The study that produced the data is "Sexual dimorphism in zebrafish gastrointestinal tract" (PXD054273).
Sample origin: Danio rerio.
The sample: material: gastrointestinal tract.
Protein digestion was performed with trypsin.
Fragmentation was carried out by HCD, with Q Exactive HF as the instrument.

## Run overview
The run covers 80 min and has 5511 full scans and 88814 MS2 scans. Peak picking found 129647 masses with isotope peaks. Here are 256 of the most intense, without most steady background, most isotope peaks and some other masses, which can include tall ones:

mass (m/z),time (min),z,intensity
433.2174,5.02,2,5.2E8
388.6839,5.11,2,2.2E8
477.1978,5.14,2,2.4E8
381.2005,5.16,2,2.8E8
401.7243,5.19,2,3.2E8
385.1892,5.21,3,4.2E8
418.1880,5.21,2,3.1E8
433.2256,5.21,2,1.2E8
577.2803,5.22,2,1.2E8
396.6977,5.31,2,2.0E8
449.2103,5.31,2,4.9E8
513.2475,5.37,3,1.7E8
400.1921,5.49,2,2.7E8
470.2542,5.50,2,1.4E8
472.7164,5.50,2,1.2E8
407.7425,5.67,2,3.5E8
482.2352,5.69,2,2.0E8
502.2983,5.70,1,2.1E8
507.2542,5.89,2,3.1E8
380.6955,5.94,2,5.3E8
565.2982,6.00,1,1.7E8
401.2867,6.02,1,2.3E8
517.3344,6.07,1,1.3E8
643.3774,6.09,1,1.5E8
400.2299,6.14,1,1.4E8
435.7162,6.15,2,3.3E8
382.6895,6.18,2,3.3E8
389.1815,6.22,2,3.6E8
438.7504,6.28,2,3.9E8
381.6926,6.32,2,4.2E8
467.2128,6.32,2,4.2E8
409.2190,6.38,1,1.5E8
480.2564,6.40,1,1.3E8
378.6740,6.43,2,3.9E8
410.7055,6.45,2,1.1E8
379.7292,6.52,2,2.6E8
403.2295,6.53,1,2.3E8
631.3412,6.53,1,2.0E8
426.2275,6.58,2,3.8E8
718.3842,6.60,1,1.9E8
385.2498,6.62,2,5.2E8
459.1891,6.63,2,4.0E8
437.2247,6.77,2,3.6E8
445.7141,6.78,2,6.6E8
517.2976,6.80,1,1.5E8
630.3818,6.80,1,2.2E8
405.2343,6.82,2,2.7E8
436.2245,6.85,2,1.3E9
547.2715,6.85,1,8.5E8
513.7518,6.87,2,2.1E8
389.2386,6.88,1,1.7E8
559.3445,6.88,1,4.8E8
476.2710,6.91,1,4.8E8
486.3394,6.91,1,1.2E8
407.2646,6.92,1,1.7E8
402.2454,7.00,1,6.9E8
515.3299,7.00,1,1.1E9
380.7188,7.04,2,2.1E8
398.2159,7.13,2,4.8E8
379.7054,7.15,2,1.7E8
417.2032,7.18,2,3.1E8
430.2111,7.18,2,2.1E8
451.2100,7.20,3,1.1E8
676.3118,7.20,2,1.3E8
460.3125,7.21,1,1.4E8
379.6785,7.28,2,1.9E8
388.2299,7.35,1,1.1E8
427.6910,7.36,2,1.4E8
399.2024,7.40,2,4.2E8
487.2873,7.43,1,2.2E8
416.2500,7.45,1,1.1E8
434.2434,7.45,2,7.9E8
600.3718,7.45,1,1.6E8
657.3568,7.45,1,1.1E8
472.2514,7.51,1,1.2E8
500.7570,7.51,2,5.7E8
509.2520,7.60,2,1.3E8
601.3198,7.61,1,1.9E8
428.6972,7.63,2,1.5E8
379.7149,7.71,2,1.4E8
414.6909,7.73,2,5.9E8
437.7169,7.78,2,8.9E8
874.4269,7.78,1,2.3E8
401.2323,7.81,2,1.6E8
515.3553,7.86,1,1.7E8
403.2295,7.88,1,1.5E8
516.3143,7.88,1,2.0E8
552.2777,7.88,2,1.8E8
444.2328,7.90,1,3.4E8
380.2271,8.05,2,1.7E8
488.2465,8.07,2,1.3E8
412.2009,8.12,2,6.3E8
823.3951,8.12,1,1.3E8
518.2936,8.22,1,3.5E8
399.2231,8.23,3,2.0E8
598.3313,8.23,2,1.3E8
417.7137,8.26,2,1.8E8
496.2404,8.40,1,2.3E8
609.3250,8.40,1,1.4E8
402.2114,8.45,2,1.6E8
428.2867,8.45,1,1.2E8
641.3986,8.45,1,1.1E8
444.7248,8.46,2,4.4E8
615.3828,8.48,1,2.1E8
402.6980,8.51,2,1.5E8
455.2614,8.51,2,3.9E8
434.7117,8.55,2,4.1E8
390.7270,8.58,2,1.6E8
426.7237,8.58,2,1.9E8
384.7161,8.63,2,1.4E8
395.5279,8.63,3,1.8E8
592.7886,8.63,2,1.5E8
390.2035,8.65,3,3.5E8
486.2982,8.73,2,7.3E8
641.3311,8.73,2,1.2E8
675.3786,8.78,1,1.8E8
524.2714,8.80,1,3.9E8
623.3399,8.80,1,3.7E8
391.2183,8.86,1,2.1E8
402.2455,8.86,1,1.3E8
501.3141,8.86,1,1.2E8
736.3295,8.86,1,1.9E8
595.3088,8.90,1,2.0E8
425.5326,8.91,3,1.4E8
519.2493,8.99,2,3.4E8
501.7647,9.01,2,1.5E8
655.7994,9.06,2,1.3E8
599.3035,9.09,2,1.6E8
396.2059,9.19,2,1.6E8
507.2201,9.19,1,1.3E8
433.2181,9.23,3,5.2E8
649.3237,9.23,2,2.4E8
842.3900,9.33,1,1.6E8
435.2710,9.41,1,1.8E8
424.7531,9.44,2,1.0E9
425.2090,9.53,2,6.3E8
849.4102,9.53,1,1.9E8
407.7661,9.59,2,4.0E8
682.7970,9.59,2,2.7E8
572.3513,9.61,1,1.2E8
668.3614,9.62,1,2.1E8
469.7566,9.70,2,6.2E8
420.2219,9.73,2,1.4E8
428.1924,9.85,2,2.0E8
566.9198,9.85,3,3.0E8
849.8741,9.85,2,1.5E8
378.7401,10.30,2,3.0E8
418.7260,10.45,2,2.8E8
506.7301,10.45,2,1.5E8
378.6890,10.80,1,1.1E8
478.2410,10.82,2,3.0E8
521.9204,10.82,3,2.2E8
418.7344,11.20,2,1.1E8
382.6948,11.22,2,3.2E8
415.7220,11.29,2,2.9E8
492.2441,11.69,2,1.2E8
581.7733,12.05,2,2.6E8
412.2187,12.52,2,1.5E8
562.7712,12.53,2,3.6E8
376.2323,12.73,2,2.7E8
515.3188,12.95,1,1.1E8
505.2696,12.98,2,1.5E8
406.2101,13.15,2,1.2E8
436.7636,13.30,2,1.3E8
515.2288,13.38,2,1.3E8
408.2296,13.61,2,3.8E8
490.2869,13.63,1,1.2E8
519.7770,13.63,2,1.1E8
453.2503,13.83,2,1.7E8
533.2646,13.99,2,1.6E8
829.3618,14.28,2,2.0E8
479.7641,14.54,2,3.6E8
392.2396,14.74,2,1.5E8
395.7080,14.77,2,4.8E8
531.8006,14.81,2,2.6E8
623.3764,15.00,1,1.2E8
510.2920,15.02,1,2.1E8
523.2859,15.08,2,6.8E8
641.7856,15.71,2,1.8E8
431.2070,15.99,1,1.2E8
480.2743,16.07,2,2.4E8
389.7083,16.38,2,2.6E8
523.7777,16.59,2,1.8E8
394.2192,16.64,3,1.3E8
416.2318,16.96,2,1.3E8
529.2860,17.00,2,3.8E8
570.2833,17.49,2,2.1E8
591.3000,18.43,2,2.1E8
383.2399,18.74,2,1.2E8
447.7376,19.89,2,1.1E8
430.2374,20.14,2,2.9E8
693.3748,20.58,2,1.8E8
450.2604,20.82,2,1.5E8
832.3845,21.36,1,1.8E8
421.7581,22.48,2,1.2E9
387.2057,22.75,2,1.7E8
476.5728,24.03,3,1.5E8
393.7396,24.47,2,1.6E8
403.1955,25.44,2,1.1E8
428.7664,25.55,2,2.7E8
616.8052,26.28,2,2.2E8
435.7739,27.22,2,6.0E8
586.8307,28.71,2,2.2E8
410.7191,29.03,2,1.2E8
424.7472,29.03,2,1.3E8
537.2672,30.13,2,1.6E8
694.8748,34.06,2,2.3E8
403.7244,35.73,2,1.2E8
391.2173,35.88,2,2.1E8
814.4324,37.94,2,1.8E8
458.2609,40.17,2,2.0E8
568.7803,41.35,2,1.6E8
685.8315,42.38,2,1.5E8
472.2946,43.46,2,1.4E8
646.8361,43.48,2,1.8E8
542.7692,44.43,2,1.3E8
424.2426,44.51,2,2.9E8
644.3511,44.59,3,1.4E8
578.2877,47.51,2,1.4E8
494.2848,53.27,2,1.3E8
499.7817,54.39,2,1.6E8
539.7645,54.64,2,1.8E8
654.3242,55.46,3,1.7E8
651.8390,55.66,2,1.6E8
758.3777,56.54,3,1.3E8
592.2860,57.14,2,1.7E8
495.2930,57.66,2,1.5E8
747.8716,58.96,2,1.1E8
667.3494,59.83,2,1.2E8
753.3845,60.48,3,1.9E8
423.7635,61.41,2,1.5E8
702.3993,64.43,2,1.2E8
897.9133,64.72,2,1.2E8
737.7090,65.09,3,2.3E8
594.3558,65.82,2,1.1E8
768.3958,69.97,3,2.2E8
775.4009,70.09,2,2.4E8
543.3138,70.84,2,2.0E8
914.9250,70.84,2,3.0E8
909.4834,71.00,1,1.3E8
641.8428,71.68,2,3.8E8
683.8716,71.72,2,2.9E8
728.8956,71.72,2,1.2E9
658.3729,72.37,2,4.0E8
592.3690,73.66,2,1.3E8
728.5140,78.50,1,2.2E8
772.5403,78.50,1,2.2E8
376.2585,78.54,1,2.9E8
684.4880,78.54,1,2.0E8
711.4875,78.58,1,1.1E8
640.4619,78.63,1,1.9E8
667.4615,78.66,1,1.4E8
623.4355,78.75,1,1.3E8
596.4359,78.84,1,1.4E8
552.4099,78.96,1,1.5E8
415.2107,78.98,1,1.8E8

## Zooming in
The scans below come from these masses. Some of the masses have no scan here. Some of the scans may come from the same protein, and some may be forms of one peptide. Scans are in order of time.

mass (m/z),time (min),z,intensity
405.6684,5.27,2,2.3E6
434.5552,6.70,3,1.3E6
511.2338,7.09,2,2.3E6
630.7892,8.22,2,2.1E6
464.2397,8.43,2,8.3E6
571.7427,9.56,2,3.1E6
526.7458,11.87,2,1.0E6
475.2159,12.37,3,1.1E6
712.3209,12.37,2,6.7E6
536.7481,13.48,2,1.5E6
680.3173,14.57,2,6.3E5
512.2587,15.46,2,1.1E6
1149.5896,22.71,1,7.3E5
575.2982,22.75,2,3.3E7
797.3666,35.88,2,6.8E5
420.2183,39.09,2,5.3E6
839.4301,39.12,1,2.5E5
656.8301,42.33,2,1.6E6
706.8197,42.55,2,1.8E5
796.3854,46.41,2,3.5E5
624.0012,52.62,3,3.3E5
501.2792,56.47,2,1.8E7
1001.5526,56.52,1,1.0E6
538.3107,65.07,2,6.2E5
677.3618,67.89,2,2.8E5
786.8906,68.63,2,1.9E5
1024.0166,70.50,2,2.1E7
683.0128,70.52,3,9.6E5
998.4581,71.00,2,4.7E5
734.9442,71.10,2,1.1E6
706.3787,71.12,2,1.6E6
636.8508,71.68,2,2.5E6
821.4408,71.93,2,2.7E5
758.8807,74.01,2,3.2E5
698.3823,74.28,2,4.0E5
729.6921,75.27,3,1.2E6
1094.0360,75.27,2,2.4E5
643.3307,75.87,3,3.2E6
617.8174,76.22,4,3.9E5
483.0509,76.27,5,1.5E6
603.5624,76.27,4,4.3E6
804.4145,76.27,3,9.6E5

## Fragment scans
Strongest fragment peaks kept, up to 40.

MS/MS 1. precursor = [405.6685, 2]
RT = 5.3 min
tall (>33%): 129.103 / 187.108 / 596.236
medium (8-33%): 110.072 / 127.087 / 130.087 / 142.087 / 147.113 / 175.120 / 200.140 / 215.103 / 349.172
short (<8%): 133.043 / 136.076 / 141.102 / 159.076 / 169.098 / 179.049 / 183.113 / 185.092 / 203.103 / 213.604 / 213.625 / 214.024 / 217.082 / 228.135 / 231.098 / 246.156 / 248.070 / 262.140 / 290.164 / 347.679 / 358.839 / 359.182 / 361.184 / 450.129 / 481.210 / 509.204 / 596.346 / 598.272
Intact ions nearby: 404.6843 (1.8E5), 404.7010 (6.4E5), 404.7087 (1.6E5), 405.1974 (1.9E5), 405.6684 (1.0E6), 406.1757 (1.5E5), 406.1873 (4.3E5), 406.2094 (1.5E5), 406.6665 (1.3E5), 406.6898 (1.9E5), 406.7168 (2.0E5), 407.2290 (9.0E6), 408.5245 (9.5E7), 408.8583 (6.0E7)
Peptide: DVSC(+57.02)SDK (0.99)
Source protein: NPC1-like intracellular cholesterol transporter 1 isoform X1 (npc1l1, A0AC58GBI8)
Peak identities: a2 187.108, y5 596.236, y1-H2O 129.103, y1 147.113, y3 349.172, b2 215.103, y1-NH3 130.087, y4 509.204, y2 262.140, int. SC(+57.02) 248.070, imm(C(cam)) 133.043, int. SC(+57.02)SD 450.129

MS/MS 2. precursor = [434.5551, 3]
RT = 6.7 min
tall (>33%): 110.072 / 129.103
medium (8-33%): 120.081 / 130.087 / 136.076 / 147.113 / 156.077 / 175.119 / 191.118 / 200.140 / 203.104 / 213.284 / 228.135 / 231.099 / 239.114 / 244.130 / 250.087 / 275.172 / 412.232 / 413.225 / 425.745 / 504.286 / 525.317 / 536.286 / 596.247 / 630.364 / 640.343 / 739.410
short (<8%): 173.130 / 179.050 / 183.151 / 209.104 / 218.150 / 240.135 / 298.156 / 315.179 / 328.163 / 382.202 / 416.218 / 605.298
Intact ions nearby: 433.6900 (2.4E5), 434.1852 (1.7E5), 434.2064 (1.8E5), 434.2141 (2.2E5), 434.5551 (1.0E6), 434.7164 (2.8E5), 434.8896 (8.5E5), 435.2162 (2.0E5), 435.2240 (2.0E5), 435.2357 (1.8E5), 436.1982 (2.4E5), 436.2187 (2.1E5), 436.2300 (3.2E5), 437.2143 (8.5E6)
Peptide: TEKEAAM(+15.99)LHGAK (0.99)
Source protein: Amine oxidase (aoc2, A0A8M1N4I9)
Peak identities: y1-H2O 129.103, imm(H) 110.072, a2 203.104, y1 147.113, y2-H2O 200.140, y10²⁺ 536.286, y3 275.172, y1-NH3 130.087, precursor-CH4SO³⁺ 413.225, y10-CH4SO²⁺ 504.286, y5 525.317, b2 231.099, y4 412.232, y2 218.150, y6-NH3²⁺ 328.163

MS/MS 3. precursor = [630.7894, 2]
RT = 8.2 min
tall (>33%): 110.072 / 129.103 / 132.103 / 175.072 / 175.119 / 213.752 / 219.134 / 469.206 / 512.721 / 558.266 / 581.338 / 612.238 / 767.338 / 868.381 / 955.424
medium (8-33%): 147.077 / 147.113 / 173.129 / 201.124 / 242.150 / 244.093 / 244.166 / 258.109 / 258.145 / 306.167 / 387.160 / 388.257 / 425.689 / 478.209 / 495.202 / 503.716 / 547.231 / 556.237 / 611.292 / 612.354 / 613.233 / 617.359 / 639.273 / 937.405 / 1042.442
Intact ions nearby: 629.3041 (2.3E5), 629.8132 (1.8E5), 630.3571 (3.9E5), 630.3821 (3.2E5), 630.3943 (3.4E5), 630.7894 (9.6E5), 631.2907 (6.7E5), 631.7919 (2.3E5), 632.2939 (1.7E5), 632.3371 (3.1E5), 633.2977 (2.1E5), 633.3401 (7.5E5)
Peptide: HKDEEQTSSSL (0.98)
Source protein: Amine oxidase (aoc2, A0A8M1N4I9)
Peak identities: y2 219.134, int. SS 175.072, y1 132.103, b6 767.338, imm(H) 110.072, b7 868.381, b9-H2O²⁺ 512.721, b8-H2O²⁺ 469.206, b8 955.424, b9 1042.442, b10-H2O²⁺ 556.237, y2-H2O 201.124, b7-H2O²⁺ 425.689, int. EQ 258.109, b8-H2O 937.405, b5 639.273, y3 306.167, b8²⁺ 478.209, int. SS-CO 147.077

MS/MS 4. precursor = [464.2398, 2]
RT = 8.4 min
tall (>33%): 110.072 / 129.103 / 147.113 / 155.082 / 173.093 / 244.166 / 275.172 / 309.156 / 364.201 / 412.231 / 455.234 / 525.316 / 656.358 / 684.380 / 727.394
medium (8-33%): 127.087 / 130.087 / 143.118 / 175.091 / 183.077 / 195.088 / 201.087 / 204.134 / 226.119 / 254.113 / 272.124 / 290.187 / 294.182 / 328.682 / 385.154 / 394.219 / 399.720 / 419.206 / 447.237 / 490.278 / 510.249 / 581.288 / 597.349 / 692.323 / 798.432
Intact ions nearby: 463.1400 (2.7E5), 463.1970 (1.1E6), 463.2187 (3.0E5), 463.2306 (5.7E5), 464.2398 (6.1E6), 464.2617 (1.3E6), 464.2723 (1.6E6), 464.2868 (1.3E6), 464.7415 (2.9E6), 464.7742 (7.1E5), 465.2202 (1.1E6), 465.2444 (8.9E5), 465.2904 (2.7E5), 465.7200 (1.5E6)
Against scan 2, this peptide measures about 374.18 Da lighter. The peaks in common include that scan's y1, y3, y4 and y5.
Peptide: EAAMLHGAK (0.99)
Source protein: Amine oxidase (aoc2, A0A8M1N4I9)
Peak identities: y4 412.231, y5 525.316, y7 727.394, precursor-H2O²⁺ 455.234, y6 656.358, y3 275.172, a2 173.093, y1-H2O 129.103, y1 147.113, imm(H) 110.072, y7²⁺ 364.201, b2-H2O 183.077, b2 201.087, y1-NH3 130.087, b4-H2O 385.154, y6²⁺ 328.682, y8 798.432, b3 272.124, int. HG 195.088, b7-H2O 692.323, b3-H2O 254.113, y8²⁺ 399.720, y4-H2O 394.219

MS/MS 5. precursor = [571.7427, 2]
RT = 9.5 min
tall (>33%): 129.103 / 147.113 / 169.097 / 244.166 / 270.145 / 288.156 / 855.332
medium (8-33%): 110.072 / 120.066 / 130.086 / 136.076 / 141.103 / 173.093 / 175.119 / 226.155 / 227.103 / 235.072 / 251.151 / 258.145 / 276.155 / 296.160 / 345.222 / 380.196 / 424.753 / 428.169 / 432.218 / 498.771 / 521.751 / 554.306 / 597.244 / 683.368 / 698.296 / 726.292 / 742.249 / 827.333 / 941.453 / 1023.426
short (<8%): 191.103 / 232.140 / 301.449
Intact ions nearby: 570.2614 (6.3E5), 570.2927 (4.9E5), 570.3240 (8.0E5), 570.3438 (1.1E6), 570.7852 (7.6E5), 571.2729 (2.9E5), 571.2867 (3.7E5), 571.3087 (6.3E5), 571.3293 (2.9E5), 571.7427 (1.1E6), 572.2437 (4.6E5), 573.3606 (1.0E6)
Peptide: IHEGC(+57.02)EEPAT (0.99)
Source protein: Clathrin heavy chain (cltca, A0A286YAZ4)
Peak identities: b7 855.332, y3 288.156, y3-H2O 270.145, int. PA 169.097, y1 120.066, b2 251.151, b6 726.292, int. PA-CO 141.103, b3 380.196, y2-H2O 173.093, a7 827.333, b5 597.244, int. EP 227.103, b9 1023.426, imm(H) 110.072, b7²⁺ 428.169, a6 698.296, y2 191.103

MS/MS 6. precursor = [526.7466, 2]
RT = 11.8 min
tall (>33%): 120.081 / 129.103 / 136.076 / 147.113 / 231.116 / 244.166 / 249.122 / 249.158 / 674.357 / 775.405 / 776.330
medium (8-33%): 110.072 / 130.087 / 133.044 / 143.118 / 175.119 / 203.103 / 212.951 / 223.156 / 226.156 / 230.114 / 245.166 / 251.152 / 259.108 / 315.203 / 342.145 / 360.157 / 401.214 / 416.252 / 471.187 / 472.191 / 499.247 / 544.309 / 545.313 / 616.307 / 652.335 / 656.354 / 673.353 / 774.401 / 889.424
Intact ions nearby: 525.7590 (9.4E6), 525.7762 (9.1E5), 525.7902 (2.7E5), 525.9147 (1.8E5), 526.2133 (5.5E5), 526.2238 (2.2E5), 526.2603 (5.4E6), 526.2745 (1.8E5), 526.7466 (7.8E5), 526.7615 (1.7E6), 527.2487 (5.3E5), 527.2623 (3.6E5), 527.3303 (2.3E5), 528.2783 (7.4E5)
Peptide: YLC(+57.02)NTPER (0.99)
Source protein: long-chain-fatty-acid--CoA ligase (slc27a2a, Q4KMC7)
Peak identities: y6 776.330, imm(Y) 136.076, a2 249.158, y5 616.307, y1 175.119, y7 889.424, imm(C(cam)) 133.044, y3 401.214

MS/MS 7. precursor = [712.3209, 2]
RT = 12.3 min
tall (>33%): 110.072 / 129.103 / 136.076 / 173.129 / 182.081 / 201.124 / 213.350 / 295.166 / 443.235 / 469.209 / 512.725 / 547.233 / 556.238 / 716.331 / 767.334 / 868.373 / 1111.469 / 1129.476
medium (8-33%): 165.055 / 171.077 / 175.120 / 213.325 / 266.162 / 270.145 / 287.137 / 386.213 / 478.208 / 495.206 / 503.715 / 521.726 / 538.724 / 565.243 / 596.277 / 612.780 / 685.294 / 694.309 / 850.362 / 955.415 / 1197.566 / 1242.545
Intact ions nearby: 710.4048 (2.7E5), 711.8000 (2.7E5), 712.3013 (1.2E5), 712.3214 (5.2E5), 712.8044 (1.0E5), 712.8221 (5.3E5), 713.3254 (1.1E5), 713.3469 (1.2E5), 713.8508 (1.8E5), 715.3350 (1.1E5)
Compared with scan 3, the neutral mass is about 163.06 Da heavier. Recurring here: scan 3's b6, b7, b8 and b8²⁺. Moved by the same mass: that scan's y1 to 295.166 (y2 here).
Peptide: HKDEEQTSSSLY (0.99)
Source protein: Amine oxidase (aoc2, A0A8M1N4I9)
Peak identities: y1 182.081, int. SL 201.124, b10-H2O²⁺ 556.238, b10 1129.476, b10-H2O 1111.469, y2 295.166, imm(Y) 136.076, b6 767.334, int. SL-CO 173.129, b8-H2O²⁺ 469.209, imm(H) 110.072, b9-H2O²⁺ 512.725, b7 868.373, b2 266.162, b10²⁺ 565.243, b8²⁺ 478.208, b8 955.415, b9²⁺ 521.726, b11-H2O²⁺ 612.780

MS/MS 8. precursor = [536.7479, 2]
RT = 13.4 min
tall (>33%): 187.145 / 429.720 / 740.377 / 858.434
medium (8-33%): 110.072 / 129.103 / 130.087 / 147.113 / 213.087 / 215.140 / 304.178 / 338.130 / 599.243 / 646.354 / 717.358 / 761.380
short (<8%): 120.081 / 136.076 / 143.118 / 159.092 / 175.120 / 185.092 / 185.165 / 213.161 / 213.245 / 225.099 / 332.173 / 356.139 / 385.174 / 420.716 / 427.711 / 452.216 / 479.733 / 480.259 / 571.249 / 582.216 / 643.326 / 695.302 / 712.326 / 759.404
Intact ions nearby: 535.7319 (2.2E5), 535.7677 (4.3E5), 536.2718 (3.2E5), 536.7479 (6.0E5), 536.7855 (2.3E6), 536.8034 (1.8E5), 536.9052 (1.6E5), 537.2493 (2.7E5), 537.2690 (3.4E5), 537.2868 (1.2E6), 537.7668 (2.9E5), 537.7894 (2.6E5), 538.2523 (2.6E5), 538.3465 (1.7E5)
Peptide: MSHPTDAWK (0.70)
Source protein: Clathrin heavy chain (cltca, A0A286YAZ4), if the peptide is right
Peak identities: imm(H) 110.072, y6 717.358, y1 147.113, y1-H2O 129.103, y1-NH3 130.087, b3-H2O 338.130, y7²⁺ 427.711, b3 356.139, imm(W) 159.092

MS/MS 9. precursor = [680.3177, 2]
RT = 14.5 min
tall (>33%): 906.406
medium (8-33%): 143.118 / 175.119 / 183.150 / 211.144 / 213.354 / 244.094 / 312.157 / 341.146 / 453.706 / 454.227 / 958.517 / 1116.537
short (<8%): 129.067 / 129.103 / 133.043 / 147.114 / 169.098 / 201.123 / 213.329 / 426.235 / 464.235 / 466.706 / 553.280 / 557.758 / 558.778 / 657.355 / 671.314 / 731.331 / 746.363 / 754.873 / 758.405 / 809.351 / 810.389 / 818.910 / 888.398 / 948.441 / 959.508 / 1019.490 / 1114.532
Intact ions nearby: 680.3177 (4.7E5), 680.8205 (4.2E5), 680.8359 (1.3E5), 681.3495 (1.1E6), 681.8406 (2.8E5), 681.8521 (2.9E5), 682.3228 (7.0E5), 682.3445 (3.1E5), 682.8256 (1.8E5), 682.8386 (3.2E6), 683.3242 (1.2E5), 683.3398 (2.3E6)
Peptide: AGDPLPESESTEK (0.99)
Source protein: Amine oxidase (aoc2, A0A8M1N4I9)
Peak identities: y8 906.406, int. PL-CO 183.150, y8²⁺ 453.706, b5 454.227, int. PL 211.144, b3 244.094, b4 341.146, y10 1116.537, y9 1019.490, y1-H2O 129.103, y10²⁺ 558.778, a5 426.235, b2 129.067, y8-H2O 888.398, precursor-H2O²⁺ 671.314, y1 147.114, y4 464.235, y7 809.351

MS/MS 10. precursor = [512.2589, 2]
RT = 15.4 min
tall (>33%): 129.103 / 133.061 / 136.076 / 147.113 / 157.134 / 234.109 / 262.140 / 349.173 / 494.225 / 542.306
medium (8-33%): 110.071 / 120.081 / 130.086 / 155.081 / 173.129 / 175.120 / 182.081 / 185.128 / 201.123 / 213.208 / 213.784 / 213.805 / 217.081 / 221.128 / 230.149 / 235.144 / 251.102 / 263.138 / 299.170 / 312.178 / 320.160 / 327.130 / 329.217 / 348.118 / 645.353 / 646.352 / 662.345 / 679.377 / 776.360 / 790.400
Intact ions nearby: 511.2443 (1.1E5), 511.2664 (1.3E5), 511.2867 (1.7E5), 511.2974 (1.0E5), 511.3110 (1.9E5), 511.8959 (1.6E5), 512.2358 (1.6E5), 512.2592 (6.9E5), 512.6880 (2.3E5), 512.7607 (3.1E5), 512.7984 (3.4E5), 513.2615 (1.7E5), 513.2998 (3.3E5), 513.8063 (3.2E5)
Peptide: TKVEGFQTN (0.99)
Source protein: Proteasome activator complex subunit 2 (psme2, Q9PUC4)
Peak identities: y1 133.061, y2 234.109, imm(F) 120.081, b2 230.149, b6 662.345, b7 790.400, y2-NH3 217.081, y7-H2O 776.360, b3 329.217

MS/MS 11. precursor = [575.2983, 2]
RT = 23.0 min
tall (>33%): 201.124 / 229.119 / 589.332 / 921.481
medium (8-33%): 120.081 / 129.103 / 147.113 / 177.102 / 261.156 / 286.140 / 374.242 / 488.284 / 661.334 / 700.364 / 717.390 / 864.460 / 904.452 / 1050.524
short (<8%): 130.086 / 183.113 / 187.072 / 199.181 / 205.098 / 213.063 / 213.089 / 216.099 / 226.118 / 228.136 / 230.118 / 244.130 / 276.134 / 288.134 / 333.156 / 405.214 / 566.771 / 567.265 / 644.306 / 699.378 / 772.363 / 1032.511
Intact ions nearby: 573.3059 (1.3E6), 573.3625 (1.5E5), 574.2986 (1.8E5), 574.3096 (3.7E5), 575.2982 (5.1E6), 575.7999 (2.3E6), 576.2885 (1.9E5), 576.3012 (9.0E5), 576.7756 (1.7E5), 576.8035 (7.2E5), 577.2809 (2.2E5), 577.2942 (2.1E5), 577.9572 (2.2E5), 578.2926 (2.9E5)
Peptide: VEGFQTNINK (0.99)
Source protein: Proteasome activator complex subunit 2 (psme2, Q9PUC4)
Peak identities: y8 921.481, a2 201.124, b2 229.119, y5 589.332, y2 261.156, y9 1050.524, b3 286.140, y6 717.390, y1-H2O 129.103, y6-NH3 700.364, imm(F) 120.081, y4 488.284, y7 864.460, y3 374.242, y1 147.113, y8-NH3 904.452, int. GF-CO 177.102, y9-H2O 1032.511, int. GFQ 333.156, b6-H2O 644.306, y6-H2O 699.378, int. GF 205.098, y1-NH3 130.086, int. FQ 276.134, int. TN 216.099, y2-NH3 244.130, int. EG 187.072, int. NI 228.136

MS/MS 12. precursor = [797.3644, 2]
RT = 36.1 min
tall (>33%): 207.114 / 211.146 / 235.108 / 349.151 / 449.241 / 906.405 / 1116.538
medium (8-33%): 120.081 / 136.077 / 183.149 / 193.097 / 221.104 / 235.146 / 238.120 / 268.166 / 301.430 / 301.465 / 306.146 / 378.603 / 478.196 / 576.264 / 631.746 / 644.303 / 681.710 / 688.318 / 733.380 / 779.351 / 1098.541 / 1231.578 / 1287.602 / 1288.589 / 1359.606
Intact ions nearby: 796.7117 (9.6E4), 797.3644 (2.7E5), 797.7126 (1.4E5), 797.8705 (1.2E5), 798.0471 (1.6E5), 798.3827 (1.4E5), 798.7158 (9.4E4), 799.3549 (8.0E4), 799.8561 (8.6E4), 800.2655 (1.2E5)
Against scan 9, this peptide measures about 234.09 Da heavier. Recurring here: scan 9's y8 and y10. Shifted by that mass: that scan's b3 to 478.196 (b5 here), b5 to 688.318 (b7 here).
Peptide: SFAGDPLPESESTEK (0.80)
Source protein: Amine oxidase (aoc2, A0A8M1N4I9), if the peptide is right
Peak identities: y8 906.405, y10 1116.538, a2 207.114, b2 235.108, int. PL 211.146, int. PL-CO 183.149, b3 306.146, b5 478.196, y12 1288.589, imm(F) 120.081, y13 1359.606, b7 688.318, y10-H2O 1098.541, y11 1231.578

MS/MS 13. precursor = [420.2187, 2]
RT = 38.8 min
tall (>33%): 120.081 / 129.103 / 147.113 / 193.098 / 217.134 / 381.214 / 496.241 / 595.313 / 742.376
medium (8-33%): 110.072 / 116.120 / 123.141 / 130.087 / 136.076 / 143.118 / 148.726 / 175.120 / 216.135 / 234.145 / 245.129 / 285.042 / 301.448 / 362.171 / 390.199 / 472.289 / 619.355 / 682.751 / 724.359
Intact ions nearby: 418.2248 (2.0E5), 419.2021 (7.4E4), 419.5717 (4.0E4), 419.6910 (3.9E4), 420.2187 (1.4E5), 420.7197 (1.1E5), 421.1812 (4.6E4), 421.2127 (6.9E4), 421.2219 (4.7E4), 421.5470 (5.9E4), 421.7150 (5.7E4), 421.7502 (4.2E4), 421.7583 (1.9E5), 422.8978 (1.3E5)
Peptide: PFVDFSK (0.99)
Source protein: Amine oxidase (aoc2, A0A8M1N4I9)
Peak identities: imm(F) 120.081, a2 217.134, y6 742.376, y5 595.313, y1-H2O 129.103, y1 147.113, y4 496.241, y3 381.214, y1-NH3 130.087, y2 234.145, b2 245.129, y2-H2O 216.135, int. FVD 362.171

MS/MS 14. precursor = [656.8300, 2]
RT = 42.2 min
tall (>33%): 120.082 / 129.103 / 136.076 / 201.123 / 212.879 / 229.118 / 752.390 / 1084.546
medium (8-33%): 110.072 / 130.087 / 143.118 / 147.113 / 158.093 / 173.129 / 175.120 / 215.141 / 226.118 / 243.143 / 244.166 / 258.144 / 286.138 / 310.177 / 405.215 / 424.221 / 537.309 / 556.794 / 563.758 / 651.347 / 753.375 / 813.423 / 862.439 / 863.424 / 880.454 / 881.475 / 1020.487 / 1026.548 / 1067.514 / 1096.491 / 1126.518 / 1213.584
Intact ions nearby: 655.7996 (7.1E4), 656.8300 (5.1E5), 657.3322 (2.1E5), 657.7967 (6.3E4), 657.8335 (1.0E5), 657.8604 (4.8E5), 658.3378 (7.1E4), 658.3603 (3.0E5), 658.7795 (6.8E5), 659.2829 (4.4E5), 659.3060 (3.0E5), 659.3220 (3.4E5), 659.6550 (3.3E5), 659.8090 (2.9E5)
Against scan 11, the neutral mass is about 163.06 Da heavier. The peaks in common include scan 11's b2 and b3. Shifted by that mass: that scan's y1 to 310.177 (y2 here), y2 to 424.221 (y3 here), y3 to 537.309 (y4 here), y4 to 651.347 (y5 here), y5 to 752.390 (y6 here).
Peptide: VEGFQTNINKY (0.99)
Source protein: Proteasome activator complex subunit 2 (psme2, Q9PUC4)
Peak identities: a2 201.123, b2 229.118, y9 1084.546, imm(F) 120.082, imm(Y) 136.076, y6 752.390, b3 286.138, y3 424.221, y2 310.177, int. NK 243.143, y10 1213.584, y5 651.347, a3 258.144, y7-H2O 862.439, y7-NH3 863.424, y9-NH3 1067.514, y7 880.454, y4 537.309

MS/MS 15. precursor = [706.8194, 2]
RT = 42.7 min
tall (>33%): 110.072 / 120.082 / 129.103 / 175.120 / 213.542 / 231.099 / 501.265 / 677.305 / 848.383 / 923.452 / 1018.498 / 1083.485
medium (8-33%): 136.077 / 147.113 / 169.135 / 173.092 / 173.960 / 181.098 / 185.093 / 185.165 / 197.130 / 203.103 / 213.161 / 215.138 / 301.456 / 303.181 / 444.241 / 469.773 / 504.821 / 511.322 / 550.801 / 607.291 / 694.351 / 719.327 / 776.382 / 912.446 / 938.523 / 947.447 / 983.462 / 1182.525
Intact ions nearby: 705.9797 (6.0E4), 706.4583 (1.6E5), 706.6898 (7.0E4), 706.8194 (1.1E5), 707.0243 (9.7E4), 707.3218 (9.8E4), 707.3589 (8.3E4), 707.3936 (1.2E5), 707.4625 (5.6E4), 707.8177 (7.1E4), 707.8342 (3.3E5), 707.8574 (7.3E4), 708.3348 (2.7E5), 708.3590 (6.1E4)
Peptide: TEVC(+57.02)FVNC(+57.02)VER (0.99)
Source protein: Mitochondrial import inner membrane translocase subunit Tim8 A (timm8a, Q6DEM5)
Peak identities: y7 923.452, y1 175.120, b2 231.099, y8 1083.485, imm(F) 120.082, y5 677.305, y6 776.382, a2 203.103, y9 1182.525

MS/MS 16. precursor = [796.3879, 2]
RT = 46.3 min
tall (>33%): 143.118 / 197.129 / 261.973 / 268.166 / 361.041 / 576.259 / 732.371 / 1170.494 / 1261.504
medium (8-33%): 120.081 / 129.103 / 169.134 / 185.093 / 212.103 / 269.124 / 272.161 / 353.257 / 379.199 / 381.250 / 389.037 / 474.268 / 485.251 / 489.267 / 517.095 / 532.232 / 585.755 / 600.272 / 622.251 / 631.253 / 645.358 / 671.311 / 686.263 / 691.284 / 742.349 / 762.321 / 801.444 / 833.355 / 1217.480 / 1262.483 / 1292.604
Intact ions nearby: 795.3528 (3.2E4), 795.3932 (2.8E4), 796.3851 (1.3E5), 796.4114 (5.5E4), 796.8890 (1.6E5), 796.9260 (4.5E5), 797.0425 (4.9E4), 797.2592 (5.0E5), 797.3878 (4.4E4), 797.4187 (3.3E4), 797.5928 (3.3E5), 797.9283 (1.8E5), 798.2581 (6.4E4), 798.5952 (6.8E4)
Peptide: IEDGNDFGVAIQE(+57.02)K (0.35)
Source protein: Proteasome activator complex subunit 2 (psme2, Q9PUC4), if the peptide is right
Peak identities: y5 645.358, y7 801.444, y1-H2O 129.103, imm(F) 120.081

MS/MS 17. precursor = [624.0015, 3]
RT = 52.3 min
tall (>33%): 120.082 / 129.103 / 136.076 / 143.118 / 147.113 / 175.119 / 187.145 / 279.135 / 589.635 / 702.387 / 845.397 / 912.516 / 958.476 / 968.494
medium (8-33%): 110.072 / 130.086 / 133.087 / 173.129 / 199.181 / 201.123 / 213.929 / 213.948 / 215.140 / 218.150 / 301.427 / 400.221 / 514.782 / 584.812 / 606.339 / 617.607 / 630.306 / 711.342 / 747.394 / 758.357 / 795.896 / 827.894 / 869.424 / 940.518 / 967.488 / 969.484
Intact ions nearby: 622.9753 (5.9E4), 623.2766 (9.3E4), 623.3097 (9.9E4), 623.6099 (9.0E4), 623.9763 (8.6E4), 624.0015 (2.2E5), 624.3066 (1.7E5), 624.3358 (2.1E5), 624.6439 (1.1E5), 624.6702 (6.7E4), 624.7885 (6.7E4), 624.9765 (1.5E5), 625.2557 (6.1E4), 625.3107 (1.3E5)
Peptide: KTFPLDPLISQSC(+57.02)HVK (0.99)
Source protein: Tetraspanin (cd81b, Q6AZB9)
Peak identities: y7 845.397, y1-H2O 129.103, b8 912.516, b6 702.387, imm(F) 120.082, y1 147.113, y8 958.476, y5 630.306, imm(H) 110.072, y10²⁺ 584.812, y1-NH3 130.086, y6 758.357, b7²⁺ 400.221, y13²⁺ 747.394

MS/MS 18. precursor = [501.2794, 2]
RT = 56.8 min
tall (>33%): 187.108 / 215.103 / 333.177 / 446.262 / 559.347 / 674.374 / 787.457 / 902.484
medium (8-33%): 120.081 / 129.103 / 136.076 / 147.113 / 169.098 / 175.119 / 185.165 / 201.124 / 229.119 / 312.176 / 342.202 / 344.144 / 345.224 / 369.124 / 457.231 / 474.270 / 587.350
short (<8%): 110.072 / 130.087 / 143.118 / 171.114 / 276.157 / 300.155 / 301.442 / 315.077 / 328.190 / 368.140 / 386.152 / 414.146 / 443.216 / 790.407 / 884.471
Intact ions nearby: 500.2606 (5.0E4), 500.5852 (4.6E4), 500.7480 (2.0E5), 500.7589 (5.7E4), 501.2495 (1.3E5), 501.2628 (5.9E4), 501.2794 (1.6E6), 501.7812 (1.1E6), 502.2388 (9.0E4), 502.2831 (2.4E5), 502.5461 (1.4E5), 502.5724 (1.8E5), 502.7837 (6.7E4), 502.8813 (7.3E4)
Peptide: VDLDILGEK (0.99)
Source protein: Amine oxidase (aoc2, A0A8M1N4I9)
Peak identities: y8 902.484, y7 787.457, b2 215.103, a2 187.108, y6 674.374, y3 333.177, y4 446.262, y5 559.347, y1-H2O 129.103, int. DLD 344.144, y1 147.113, int. DL 229.119, int. DL-CO 201.124, int. DLDI 457.231, int. LDI 342.202, b4 443.216, y1-NH3 130.087, y8-H2O 884.471, y2 276.157, int. LGE 300.155, int. LG 171.114, b3 328.190, int. LG-CO 143.118

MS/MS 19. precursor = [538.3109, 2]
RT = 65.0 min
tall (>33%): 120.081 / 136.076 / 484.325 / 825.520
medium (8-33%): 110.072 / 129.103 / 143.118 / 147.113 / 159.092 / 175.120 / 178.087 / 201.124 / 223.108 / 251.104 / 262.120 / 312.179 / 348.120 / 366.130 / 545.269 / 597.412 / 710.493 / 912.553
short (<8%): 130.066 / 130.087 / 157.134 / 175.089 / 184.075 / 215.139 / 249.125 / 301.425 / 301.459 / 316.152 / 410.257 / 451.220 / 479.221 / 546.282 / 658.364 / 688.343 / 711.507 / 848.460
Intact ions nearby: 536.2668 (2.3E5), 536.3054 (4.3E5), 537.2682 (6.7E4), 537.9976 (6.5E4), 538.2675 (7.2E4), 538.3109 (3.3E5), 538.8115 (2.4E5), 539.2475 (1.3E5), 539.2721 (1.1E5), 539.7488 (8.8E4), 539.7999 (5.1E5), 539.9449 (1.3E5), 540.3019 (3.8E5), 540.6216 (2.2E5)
Peptide: YSDLLPLVR (0.99)
Source protein: F-box/LRR-repeat protein 8 (fbxl8, F1QN14)
Peak identities: imm(Y) 136.076, y4 484.325, y7 825.520, y8 912.553, y5 597.412, b3 366.130, a2 223.108, y1 175.120, y6 710.493, b3-H2O 348.120, b2 251.104, int. SDL 316.152

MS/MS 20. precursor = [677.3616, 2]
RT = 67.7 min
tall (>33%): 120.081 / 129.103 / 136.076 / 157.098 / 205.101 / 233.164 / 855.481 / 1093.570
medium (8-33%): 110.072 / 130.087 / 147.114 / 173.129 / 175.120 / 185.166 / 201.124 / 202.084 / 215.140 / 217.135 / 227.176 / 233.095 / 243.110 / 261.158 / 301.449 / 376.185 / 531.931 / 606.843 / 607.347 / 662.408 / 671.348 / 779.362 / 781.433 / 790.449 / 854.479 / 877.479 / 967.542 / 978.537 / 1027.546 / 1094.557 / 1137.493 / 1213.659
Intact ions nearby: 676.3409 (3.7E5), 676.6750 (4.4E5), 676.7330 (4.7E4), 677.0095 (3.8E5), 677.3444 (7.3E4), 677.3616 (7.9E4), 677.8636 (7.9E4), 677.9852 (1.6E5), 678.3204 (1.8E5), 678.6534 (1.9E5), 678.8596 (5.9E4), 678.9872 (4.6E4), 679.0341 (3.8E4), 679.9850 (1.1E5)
Peptide: FIDTSQFILNR (0.99)
Source protein: Mitochondrial import inner membrane translocase subunit Tim8 A (timm8a, Q6DEM5)
Peak identities: imm(F) 120.081, y9 1093.570, a2 233.164, y7 877.479, y1 175.120, y8 978.537, b2 261.158, y5 662.408, y6 790.449, b3 376.185

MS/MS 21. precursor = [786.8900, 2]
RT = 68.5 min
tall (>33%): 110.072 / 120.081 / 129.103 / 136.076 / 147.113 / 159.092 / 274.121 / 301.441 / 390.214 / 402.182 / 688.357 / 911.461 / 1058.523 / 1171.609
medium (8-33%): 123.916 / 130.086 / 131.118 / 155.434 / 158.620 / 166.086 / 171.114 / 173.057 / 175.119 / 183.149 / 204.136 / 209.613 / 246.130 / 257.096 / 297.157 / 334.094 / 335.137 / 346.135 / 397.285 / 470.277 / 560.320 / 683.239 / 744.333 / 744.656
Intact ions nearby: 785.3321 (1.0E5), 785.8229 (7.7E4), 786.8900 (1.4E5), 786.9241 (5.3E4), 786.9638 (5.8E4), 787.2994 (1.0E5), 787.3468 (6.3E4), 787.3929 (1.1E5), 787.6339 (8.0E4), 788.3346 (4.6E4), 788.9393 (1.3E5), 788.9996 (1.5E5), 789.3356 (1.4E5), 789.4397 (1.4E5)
Peptide: LC(+57.02)QIFSDLNATYK (0.90)
Source protein: U2 snRNP-associated SURP motif-containing protein (u2surp, E9QCG7)
Peak identities: y9 1058.523, imm(F) 120.081, y1-H2O 129.103, b2 274.121, b3 402.182, y10 1171.609, y8 911.461, y1 147.113, imm(Y) 136.076, a2 246.130, y1-NH3 130.086

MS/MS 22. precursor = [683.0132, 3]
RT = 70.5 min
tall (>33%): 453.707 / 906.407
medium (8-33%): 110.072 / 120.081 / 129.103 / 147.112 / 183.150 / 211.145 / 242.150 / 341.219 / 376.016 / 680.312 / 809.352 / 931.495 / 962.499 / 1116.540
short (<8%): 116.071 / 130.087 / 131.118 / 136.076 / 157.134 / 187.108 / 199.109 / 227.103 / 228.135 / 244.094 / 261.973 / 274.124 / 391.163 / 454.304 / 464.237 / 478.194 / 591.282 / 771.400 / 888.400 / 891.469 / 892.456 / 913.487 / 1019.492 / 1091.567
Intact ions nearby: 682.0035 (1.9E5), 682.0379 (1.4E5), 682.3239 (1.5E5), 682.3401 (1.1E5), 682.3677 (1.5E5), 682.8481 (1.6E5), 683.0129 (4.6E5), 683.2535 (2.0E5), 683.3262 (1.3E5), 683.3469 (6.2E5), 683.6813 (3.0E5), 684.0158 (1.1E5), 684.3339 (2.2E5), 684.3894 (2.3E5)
Compared with scan 9, the neutral mass is about 687.40 Da heavier. Recurring here: that scan's y1, y4, y7, y8, y8²⁺, y9 and y10. Moved by the same mass: that scan's b3 to 931.495 (b9 here).
Peptide: LQVLSFAGDPLPESESTEK (0.99)
Source protein: Amine oxidase (aoc2, A0A8M1N4I9)
Peak identities: y8 906.407, y8²⁺ 453.707, b2 242.150, int. PL-CO 183.150, y6 680.312, imm(F) 120.081, b3 341.219, b9 931.495, y10 1116.540, y1-H2O 129.103, y7 809.352, int. PL 211.145, y1 147.112, b4 454.304, int. PE 227.103, y1-NH3 130.087, y4 464.237, int. PE-CO 199.109, y8-H2O 888.400, y9 1019.492, int. FAGD 391.163, int. AGD 244.094, b9-H2O 913.487, int. QV 228.135

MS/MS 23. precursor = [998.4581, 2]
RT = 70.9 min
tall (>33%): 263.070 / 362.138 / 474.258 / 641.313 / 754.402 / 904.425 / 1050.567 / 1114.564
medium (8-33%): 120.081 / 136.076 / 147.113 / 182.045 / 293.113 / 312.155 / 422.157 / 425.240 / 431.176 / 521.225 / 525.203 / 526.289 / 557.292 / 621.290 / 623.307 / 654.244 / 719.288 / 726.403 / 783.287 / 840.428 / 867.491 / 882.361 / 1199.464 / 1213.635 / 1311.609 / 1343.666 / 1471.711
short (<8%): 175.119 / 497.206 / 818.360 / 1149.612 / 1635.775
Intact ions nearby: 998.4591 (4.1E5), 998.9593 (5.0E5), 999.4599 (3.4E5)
Peptide: DM(+15.99)VYEEVPLPWM(+15.99)PTEK (0.99)
Source protein: Amine oxidase (aoc2, A0A8M1N4I9)
Peak identities: y9 1114.564, y7 904.425, b2 263.070, int. PLPWM(+15.99) 641.313, b3 362.138, y9-CH4SO 1050.567, y4 474.258, y7-CH4SO 840.428, b6 783.287, b4 525.203, y10 1213.635, b7 882.361, int. PWM(+15.99) 431.176, b5 654.244, int. YEE 422.157, imm(Y) 136.076, int. VYEE 521.225, y5 621.290, y1 147.113, b6-CH4SO 719.288, y5-CH4SO 557.292, int. YE 293.113, y12 1471.711, a4 497.206, b7-CH4SO 818.360

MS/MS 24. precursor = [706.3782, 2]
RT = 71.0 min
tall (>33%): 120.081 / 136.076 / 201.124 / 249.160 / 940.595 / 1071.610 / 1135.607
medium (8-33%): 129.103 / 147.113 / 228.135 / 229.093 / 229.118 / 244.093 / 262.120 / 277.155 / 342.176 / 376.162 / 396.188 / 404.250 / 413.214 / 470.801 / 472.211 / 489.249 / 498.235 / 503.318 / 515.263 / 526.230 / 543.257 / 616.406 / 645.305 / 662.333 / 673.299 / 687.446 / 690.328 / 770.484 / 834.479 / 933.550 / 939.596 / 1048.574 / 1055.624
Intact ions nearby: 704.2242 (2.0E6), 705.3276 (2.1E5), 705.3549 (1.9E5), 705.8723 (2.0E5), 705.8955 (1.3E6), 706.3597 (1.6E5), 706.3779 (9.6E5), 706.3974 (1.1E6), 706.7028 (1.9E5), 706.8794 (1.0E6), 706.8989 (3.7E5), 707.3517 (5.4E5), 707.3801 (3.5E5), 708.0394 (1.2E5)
Peptide: LYSDVM(+15.99)AIVGSLK (0.99)
Source protein: Protein C19orf12 homolog-like (c19orf12b2, Q66ID9)
Peak identities: a2 249.160, imm(Y) 136.076, y11 1135.607, y11-CH4SO 1071.610, int. SL 201.124, b2 277.155, y8 834.479, y5 503.318, y7 687.446, y4 404.250, y8-CH4SO 770.484, y1-H2O 129.103, y1 147.113, y9 933.550, y10 1048.574, y6 616.406

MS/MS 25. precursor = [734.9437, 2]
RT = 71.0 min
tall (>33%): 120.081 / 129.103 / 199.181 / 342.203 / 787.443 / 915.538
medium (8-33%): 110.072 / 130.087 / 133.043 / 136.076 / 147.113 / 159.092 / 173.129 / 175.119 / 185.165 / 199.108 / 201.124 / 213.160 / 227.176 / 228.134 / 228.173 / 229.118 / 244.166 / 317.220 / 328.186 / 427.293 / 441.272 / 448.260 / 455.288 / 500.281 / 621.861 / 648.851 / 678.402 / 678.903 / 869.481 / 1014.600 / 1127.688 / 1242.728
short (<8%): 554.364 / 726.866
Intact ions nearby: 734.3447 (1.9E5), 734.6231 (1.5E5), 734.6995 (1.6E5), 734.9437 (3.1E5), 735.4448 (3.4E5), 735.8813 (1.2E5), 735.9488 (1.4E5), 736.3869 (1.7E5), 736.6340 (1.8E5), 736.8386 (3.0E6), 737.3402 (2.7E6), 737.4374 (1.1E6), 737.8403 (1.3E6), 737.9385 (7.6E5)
Peptide: LLDIVKPEIMGLK (0.99)
Source protein: Proteasome activator complex subunit 2 (psme2, Q9PUC4)
Peak identities: b3 342.203, y7 787.443, y1-H2O 129.103, a2 199.181, y8 915.538, y9 1014.600, y1 147.113, b2 227.176, y11 1242.728, a4 427.293, y11²⁺ 621.861, int. LD-CO 201.124, y1-NH3 130.087, b4 455.288, int. IV-CO 185.165, int. LD 229.118, y3 317.220, int. LDIV 441.272, int. VK 228.173, y12²⁺ 678.402, y10 1127.688, y4 448.260, int. IV 213.160, int. DIV 328.186, b5 554.364

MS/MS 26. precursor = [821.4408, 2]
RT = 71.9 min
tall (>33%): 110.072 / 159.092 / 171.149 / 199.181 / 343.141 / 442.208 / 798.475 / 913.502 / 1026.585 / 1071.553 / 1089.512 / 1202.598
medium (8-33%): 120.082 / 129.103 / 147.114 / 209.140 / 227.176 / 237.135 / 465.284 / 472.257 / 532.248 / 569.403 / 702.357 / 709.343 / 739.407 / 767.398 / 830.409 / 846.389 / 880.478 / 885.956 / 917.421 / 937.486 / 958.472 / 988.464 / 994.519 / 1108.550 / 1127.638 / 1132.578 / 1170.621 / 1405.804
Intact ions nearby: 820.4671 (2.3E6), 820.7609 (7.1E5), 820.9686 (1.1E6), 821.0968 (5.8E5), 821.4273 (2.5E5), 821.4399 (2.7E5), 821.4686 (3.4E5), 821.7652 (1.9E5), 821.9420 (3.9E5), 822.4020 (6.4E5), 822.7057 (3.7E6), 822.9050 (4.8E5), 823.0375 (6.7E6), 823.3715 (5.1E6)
Peptide: TALWVLQQAVAGGDGR (0.90)
Source protein: F-box/LRR-repeat protein 8 (fbxl8, F1QN14)
Peak identities: y11 1071.553, imm(W) 159.092, y10 958.472, y12 1170.621, y6 532.248, y8 702.357, y9 830.409, b4 472.257

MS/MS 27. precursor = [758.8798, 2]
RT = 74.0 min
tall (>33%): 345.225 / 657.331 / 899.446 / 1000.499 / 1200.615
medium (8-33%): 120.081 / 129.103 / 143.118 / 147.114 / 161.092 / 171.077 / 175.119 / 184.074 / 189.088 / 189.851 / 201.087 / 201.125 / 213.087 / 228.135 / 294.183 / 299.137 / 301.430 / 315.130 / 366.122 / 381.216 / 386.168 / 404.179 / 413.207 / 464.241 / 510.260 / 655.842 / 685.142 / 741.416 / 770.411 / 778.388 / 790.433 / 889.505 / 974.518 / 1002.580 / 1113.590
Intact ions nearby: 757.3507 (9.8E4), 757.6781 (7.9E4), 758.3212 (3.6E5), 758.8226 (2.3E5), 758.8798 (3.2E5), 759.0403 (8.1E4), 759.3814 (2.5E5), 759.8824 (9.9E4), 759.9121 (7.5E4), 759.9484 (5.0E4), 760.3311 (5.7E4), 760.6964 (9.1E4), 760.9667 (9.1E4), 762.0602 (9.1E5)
Peptide: STQSLTELFESFK (0.99)
Source protein: Clathrin heavy chain (cltca, A0A286YAZ4)
Peak identities: y8 1000.499, y10 1200.615, y7 899.446, y5 657.331, imm(F) 120.081, y9 1113.590, y11-H2O²⁺ 655.842, y3 381.216, b2-H2O 171.077, y6 770.411, y1-H2O 129.103, y4 510.260, b3-H2O 299.137, y1 147.114, int. SL 201.125, y2 294.183, b4 404.179, b4-H2O 386.168, a2 161.092, b2 189.088

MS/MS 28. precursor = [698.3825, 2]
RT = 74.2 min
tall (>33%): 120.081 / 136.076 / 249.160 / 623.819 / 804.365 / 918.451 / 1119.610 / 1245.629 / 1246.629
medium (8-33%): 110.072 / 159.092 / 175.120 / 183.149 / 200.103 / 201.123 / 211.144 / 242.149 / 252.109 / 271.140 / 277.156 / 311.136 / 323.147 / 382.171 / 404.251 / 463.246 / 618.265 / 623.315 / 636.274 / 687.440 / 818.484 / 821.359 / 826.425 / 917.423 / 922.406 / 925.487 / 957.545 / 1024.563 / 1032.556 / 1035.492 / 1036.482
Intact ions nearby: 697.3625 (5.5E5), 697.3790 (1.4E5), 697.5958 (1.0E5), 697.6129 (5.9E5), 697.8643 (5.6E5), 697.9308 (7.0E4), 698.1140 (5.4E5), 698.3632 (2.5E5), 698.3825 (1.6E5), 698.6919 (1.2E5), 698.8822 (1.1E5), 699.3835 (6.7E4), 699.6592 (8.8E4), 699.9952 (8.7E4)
Relative to scan 24, this peptide measures about 15.99 Da lighter. The peaks in common include that scan's b2, y4 and y7. Moved by the same mass: scan 24's y8 to 818.484, y11 to 1119.610.
Peptide: LYSDVMAIVGSLK (0.90)
Source protein: Protein C19orf12 homolog-like (c19orf12b2, Q66ID9)
Peak identities: a2 249.160, imm(Y) 136.076, y11 1119.610, y8 818.484, b2 277.156, y4 404.251, y7 687.440
Probable co-eluting peptide: HNAPDTPALLQQAALPLLTNEDC(+57.02)KR (4+), giving y1 175.120, b2 252.109, b3 323.147, y3 463.246, b6 636.274, b8 804.365, y6 821.359, y7 922.406, y8 1035.492, y10 1245.629

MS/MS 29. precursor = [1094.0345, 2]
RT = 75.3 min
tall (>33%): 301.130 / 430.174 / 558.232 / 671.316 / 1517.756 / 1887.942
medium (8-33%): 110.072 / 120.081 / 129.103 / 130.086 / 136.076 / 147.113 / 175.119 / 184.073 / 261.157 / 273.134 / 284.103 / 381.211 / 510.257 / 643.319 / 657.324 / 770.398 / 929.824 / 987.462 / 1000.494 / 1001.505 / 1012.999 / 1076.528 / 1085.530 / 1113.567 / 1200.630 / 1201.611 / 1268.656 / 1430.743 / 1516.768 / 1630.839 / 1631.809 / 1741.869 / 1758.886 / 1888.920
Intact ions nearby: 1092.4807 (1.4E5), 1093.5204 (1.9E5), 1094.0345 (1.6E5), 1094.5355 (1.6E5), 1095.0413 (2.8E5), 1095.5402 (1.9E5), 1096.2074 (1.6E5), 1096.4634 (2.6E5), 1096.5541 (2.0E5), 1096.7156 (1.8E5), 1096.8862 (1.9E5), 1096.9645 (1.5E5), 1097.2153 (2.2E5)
Relative to scan 27, this peptide measures about 670.31 Da heavier. The peaks in common include that scan's y1, y3, y4, y5, y6, y8, y9 and y10.
Peptide: YHEQLSTQSLTELFESFK (0.99)
Source protein: Clathrin heavy chain (cltca, A0A286YAZ4)
Peak identities: b2 301.130, b3 430.174, b5 671.316, b4 558.232, y1-H2O 129.103, y13 1516.768, imm(F) 120.081, imm(H) 110.072, y3 381.211, y10 1200.630, y8 13C 1001.505, imm(Y) 136.076, y1 147.113, y8 1000.494, y6 770.398, y5 657.324, precursor-NH3²⁺ 1085.530, y9 1113.567, y4 510.257, a2 273.134, b8 987.462, a5 643.319, y1-NH3 130.086

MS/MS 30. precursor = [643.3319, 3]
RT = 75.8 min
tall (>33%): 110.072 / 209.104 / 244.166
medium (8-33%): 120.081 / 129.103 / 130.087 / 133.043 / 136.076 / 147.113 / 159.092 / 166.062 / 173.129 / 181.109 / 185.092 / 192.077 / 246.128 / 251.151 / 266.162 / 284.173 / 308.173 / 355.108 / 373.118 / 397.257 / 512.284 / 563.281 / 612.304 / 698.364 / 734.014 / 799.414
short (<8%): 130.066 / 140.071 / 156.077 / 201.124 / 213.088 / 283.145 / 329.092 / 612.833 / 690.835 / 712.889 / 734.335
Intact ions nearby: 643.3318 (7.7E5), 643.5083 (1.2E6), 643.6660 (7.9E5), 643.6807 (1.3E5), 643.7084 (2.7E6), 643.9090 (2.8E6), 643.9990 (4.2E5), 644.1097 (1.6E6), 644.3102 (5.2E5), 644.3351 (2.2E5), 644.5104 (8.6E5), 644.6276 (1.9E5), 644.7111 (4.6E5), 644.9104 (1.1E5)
Peptide: ETC(+57.02)ITVSC(+57.02)WIAHLIPK (0.90)
Source protein: Proteasome activator complex subunit 2 (psme2, Q9PUC4)
Peak identities: imm(H) 110.072, y2 244.166, imm(W) 159.092, imm(C(cam)) 133.043, y1-H2O 129.103, b3-H2O 373.118, y1 147.113, y1-NH3 130.087, y10²⁺ 612.833, y12²⁺ 712.889, b2-H2O 213.088

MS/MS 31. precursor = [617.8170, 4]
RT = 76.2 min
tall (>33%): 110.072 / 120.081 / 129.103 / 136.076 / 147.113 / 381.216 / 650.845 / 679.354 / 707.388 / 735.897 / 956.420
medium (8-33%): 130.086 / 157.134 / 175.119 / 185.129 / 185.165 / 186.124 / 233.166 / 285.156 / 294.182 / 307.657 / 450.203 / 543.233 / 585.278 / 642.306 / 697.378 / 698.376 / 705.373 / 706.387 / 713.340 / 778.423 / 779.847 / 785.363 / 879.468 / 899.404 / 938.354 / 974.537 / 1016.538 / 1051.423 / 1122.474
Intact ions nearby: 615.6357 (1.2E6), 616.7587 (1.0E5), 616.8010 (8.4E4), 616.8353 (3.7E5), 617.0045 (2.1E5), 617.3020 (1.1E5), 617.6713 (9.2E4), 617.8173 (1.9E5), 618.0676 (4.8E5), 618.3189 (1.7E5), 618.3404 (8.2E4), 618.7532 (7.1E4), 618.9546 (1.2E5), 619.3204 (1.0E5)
Peptide: YGH(+57.02)QVAENVLGNIHTHFISFK (0.55) / (+57.02)-YGHQVAENVLGNIHTHFISFK (0.10)
Source protein: Amine oxidase (aoc2, A0A8M1N4I9), if the peptide is right
Peak identities (first sequence): imm(F) 120.081, y1-H2O 129.103, y12²⁺ 707.388, imm(Y) 136.076, y11²⁺ 650.845, imm(H) 110.072, y1 147.113, y3 381.216, b8 956.420, b5 642.306, y7 879.468, y1-NH3 130.086, b6 713.340, y2 294.182, b4 543.233, int. LGN 285.156, y12-H2O²⁺ 698.376, y6 778.423, y8 1016.538

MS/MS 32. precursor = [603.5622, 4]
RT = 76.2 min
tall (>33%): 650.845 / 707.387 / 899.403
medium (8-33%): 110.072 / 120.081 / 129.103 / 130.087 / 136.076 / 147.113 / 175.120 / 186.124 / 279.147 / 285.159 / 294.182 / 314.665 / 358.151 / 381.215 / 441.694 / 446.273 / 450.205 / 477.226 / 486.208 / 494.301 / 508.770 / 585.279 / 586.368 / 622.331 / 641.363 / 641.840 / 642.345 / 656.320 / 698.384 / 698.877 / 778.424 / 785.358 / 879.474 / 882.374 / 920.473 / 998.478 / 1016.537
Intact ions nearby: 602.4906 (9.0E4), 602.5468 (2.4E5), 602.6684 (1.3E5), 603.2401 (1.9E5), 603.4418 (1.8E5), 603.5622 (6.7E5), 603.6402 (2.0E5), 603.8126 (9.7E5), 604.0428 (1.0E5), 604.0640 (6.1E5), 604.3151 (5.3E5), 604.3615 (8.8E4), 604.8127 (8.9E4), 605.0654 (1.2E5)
Peptide: YGHQVAENVLGNIHTHFISFK (0.99)
Source protein: Amine oxidase (aoc2, A0A8M1N4I9)
Peak identities: y12²⁺ 707.387, y11²⁺ 650.845, b8 899.403, y3 381.215, imm(F) 120.081, imm(H) 110.072, b6 656.320, b5 585.279, y1-H2O 129.103, imm(Y) 136.076, b7 785.358, y8 1016.537, y1 147.113, b8²⁺ 450.205, y7 879.474, b9 998.478, b4 486.208, y2 294.182, y11-H2O²⁺ 13C 642.345, y11-H2O²⁺ 641.840, y8²⁺ 508.770, y12-NH3²⁺ 698.877, y5 641.363, y12-H2O²⁺ 698.384, y6 778.424, y1-NH3 130.087, b8-NH3 882.374, y10²⁺ 622.331, b8-NH3²⁺ 441.694, y4 494.301, b3 358.151

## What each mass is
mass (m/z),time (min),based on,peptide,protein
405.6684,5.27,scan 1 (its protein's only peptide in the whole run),DVSC(+57.02)SDK,npc1l1 (rests on one peptide)
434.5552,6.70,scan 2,TEKEAAM(+15.99)LHGAK,aoc2
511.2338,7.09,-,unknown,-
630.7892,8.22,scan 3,HKDEEQTSSSL,aoc2
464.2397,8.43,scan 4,EAAMLHGAK,aoc2
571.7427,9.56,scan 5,IHEGC(+57.02)EEPAT,cltca
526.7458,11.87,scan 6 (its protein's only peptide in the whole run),YLC(+57.02)NTPER,slc27a2a (rests on one peptide)
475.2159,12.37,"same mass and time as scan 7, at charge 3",HKDEEQTSSSLY,aoc2
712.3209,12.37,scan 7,HKDEEQTSSSLY,aoc2
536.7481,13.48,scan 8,MSHPTDAWK (uncertain),"cltca, if the peptide is right"
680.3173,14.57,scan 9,AGDPLPESESTEK,aoc2
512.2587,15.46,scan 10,TKVEGFQTN,psme2
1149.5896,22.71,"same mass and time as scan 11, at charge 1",VEGFQTNINK,psme2
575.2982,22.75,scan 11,VEGFQTNINK,psme2
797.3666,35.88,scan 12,SFAGDPLPESESTEK (uncertain),"aoc2, if the peptide is right"
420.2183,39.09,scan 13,PFVDFSK,aoc2
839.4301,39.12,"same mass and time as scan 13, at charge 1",PFVDFSK,aoc2
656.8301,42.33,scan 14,VEGFQTNINKY,psme2
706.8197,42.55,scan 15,TEVC(+57.02)FVNC(+57.02)VER,timm8a
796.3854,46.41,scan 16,IEDGNDFGVAIQE(+57.02)K (only a guess),"psme2, if the peptide is right"
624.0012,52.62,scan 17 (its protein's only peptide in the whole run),KTFPLDPLISQSC(+57.02)HVK,cd81b (rests on one peptide)
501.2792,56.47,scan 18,VDLDILGEK,aoc2
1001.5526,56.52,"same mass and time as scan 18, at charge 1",VDLDILGEK,aoc2
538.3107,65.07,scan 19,YSDLLPLVR,fbxl8
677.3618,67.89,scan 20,FIDTSQFILNR,timm8a
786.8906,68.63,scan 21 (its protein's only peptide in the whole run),LC(+57.02)QIFSDLNATYK,u2surp (rests on one peptide)
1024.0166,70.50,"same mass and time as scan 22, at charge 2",LQVLSFAGDPLPESESTEK,aoc2
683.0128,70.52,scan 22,LQVLSFAGDPLPESESTEK,aoc2
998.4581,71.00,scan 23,DM(+15.99)VYEEVPLPWM(+15.99)PTEK,aoc2
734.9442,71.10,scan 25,LLDIVKPEIMGLK,psme2
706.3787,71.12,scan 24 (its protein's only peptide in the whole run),LYSDVM(+15.99)AIVGSLK,c19orf12b2 (rests on one peptide)
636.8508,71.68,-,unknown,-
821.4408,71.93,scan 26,TALWVLQQAVAGGDGR,fbxl8
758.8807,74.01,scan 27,STQSLTELFESFK,cltca
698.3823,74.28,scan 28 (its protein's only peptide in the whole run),LYSDVMAIVGSLK,c19orf12b2 (rests on one peptide)
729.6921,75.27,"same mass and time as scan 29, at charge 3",YHEQLSTQSLTELFESFK,cltca
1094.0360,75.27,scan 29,YHEQLSTQSLTELFESFK,cltca
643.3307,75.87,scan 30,ETC(+57.02)ITVSC(+57.02)WIAHLIPK,psme2
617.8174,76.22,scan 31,YGH(+57.02)QVAENVLGNIHTHFISFK (uncertain),"aoc2, if the peptide is right"
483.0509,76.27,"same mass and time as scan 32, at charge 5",YGHQVAENVLGNIHTHFISFK,aoc2
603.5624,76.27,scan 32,YGHQVAENVLGNIHTHFISFK,aoc2
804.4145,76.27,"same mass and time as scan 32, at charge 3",YGHQVAENVLGNIHTHFISFK,aoc2

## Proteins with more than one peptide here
- Scans 2, 3, 4, 7, 9, 13, 18, 22, 23 and 32: 10 peptides of Amine oxidase (aoc2, A0A8M1N4I9). These scans cover residues 495-524, 531-546, 559-570, 593-611, 625-636 and 644-650 of its 754 residues. Scans 12 and 31 may belong here too.
- Scans 5, 27 and 29: 3 peptides of Clathrin heavy chain (cltca, A0A286YAZ4). These scans cover residues 689-706 and 870-879 of its 1684 residues. Scan 8 may belong here too.
- Scans 10, 11, 14, 25 and 30: 5 peptides of Proteasome activator complex subunit 2 (psme2, Q9PUC4). These scans cover residues 108-136 and 160-172 of its 244 residues. Scan 16 may belong here too.
- Scans 15 and 20: 2 peptides of Mitochondrial import inner membrane translocase subunit Tim8 A (timm8a, Q6DEM5). These scans cover residues 52-73 of its 90 residues.
- Scans 19 and 26: 2 peptides of F-box/LRR-repeat protein 8 (fbxl8, F1QN14). These scans cover residues 57-65 and 81-96 of its 367 residues.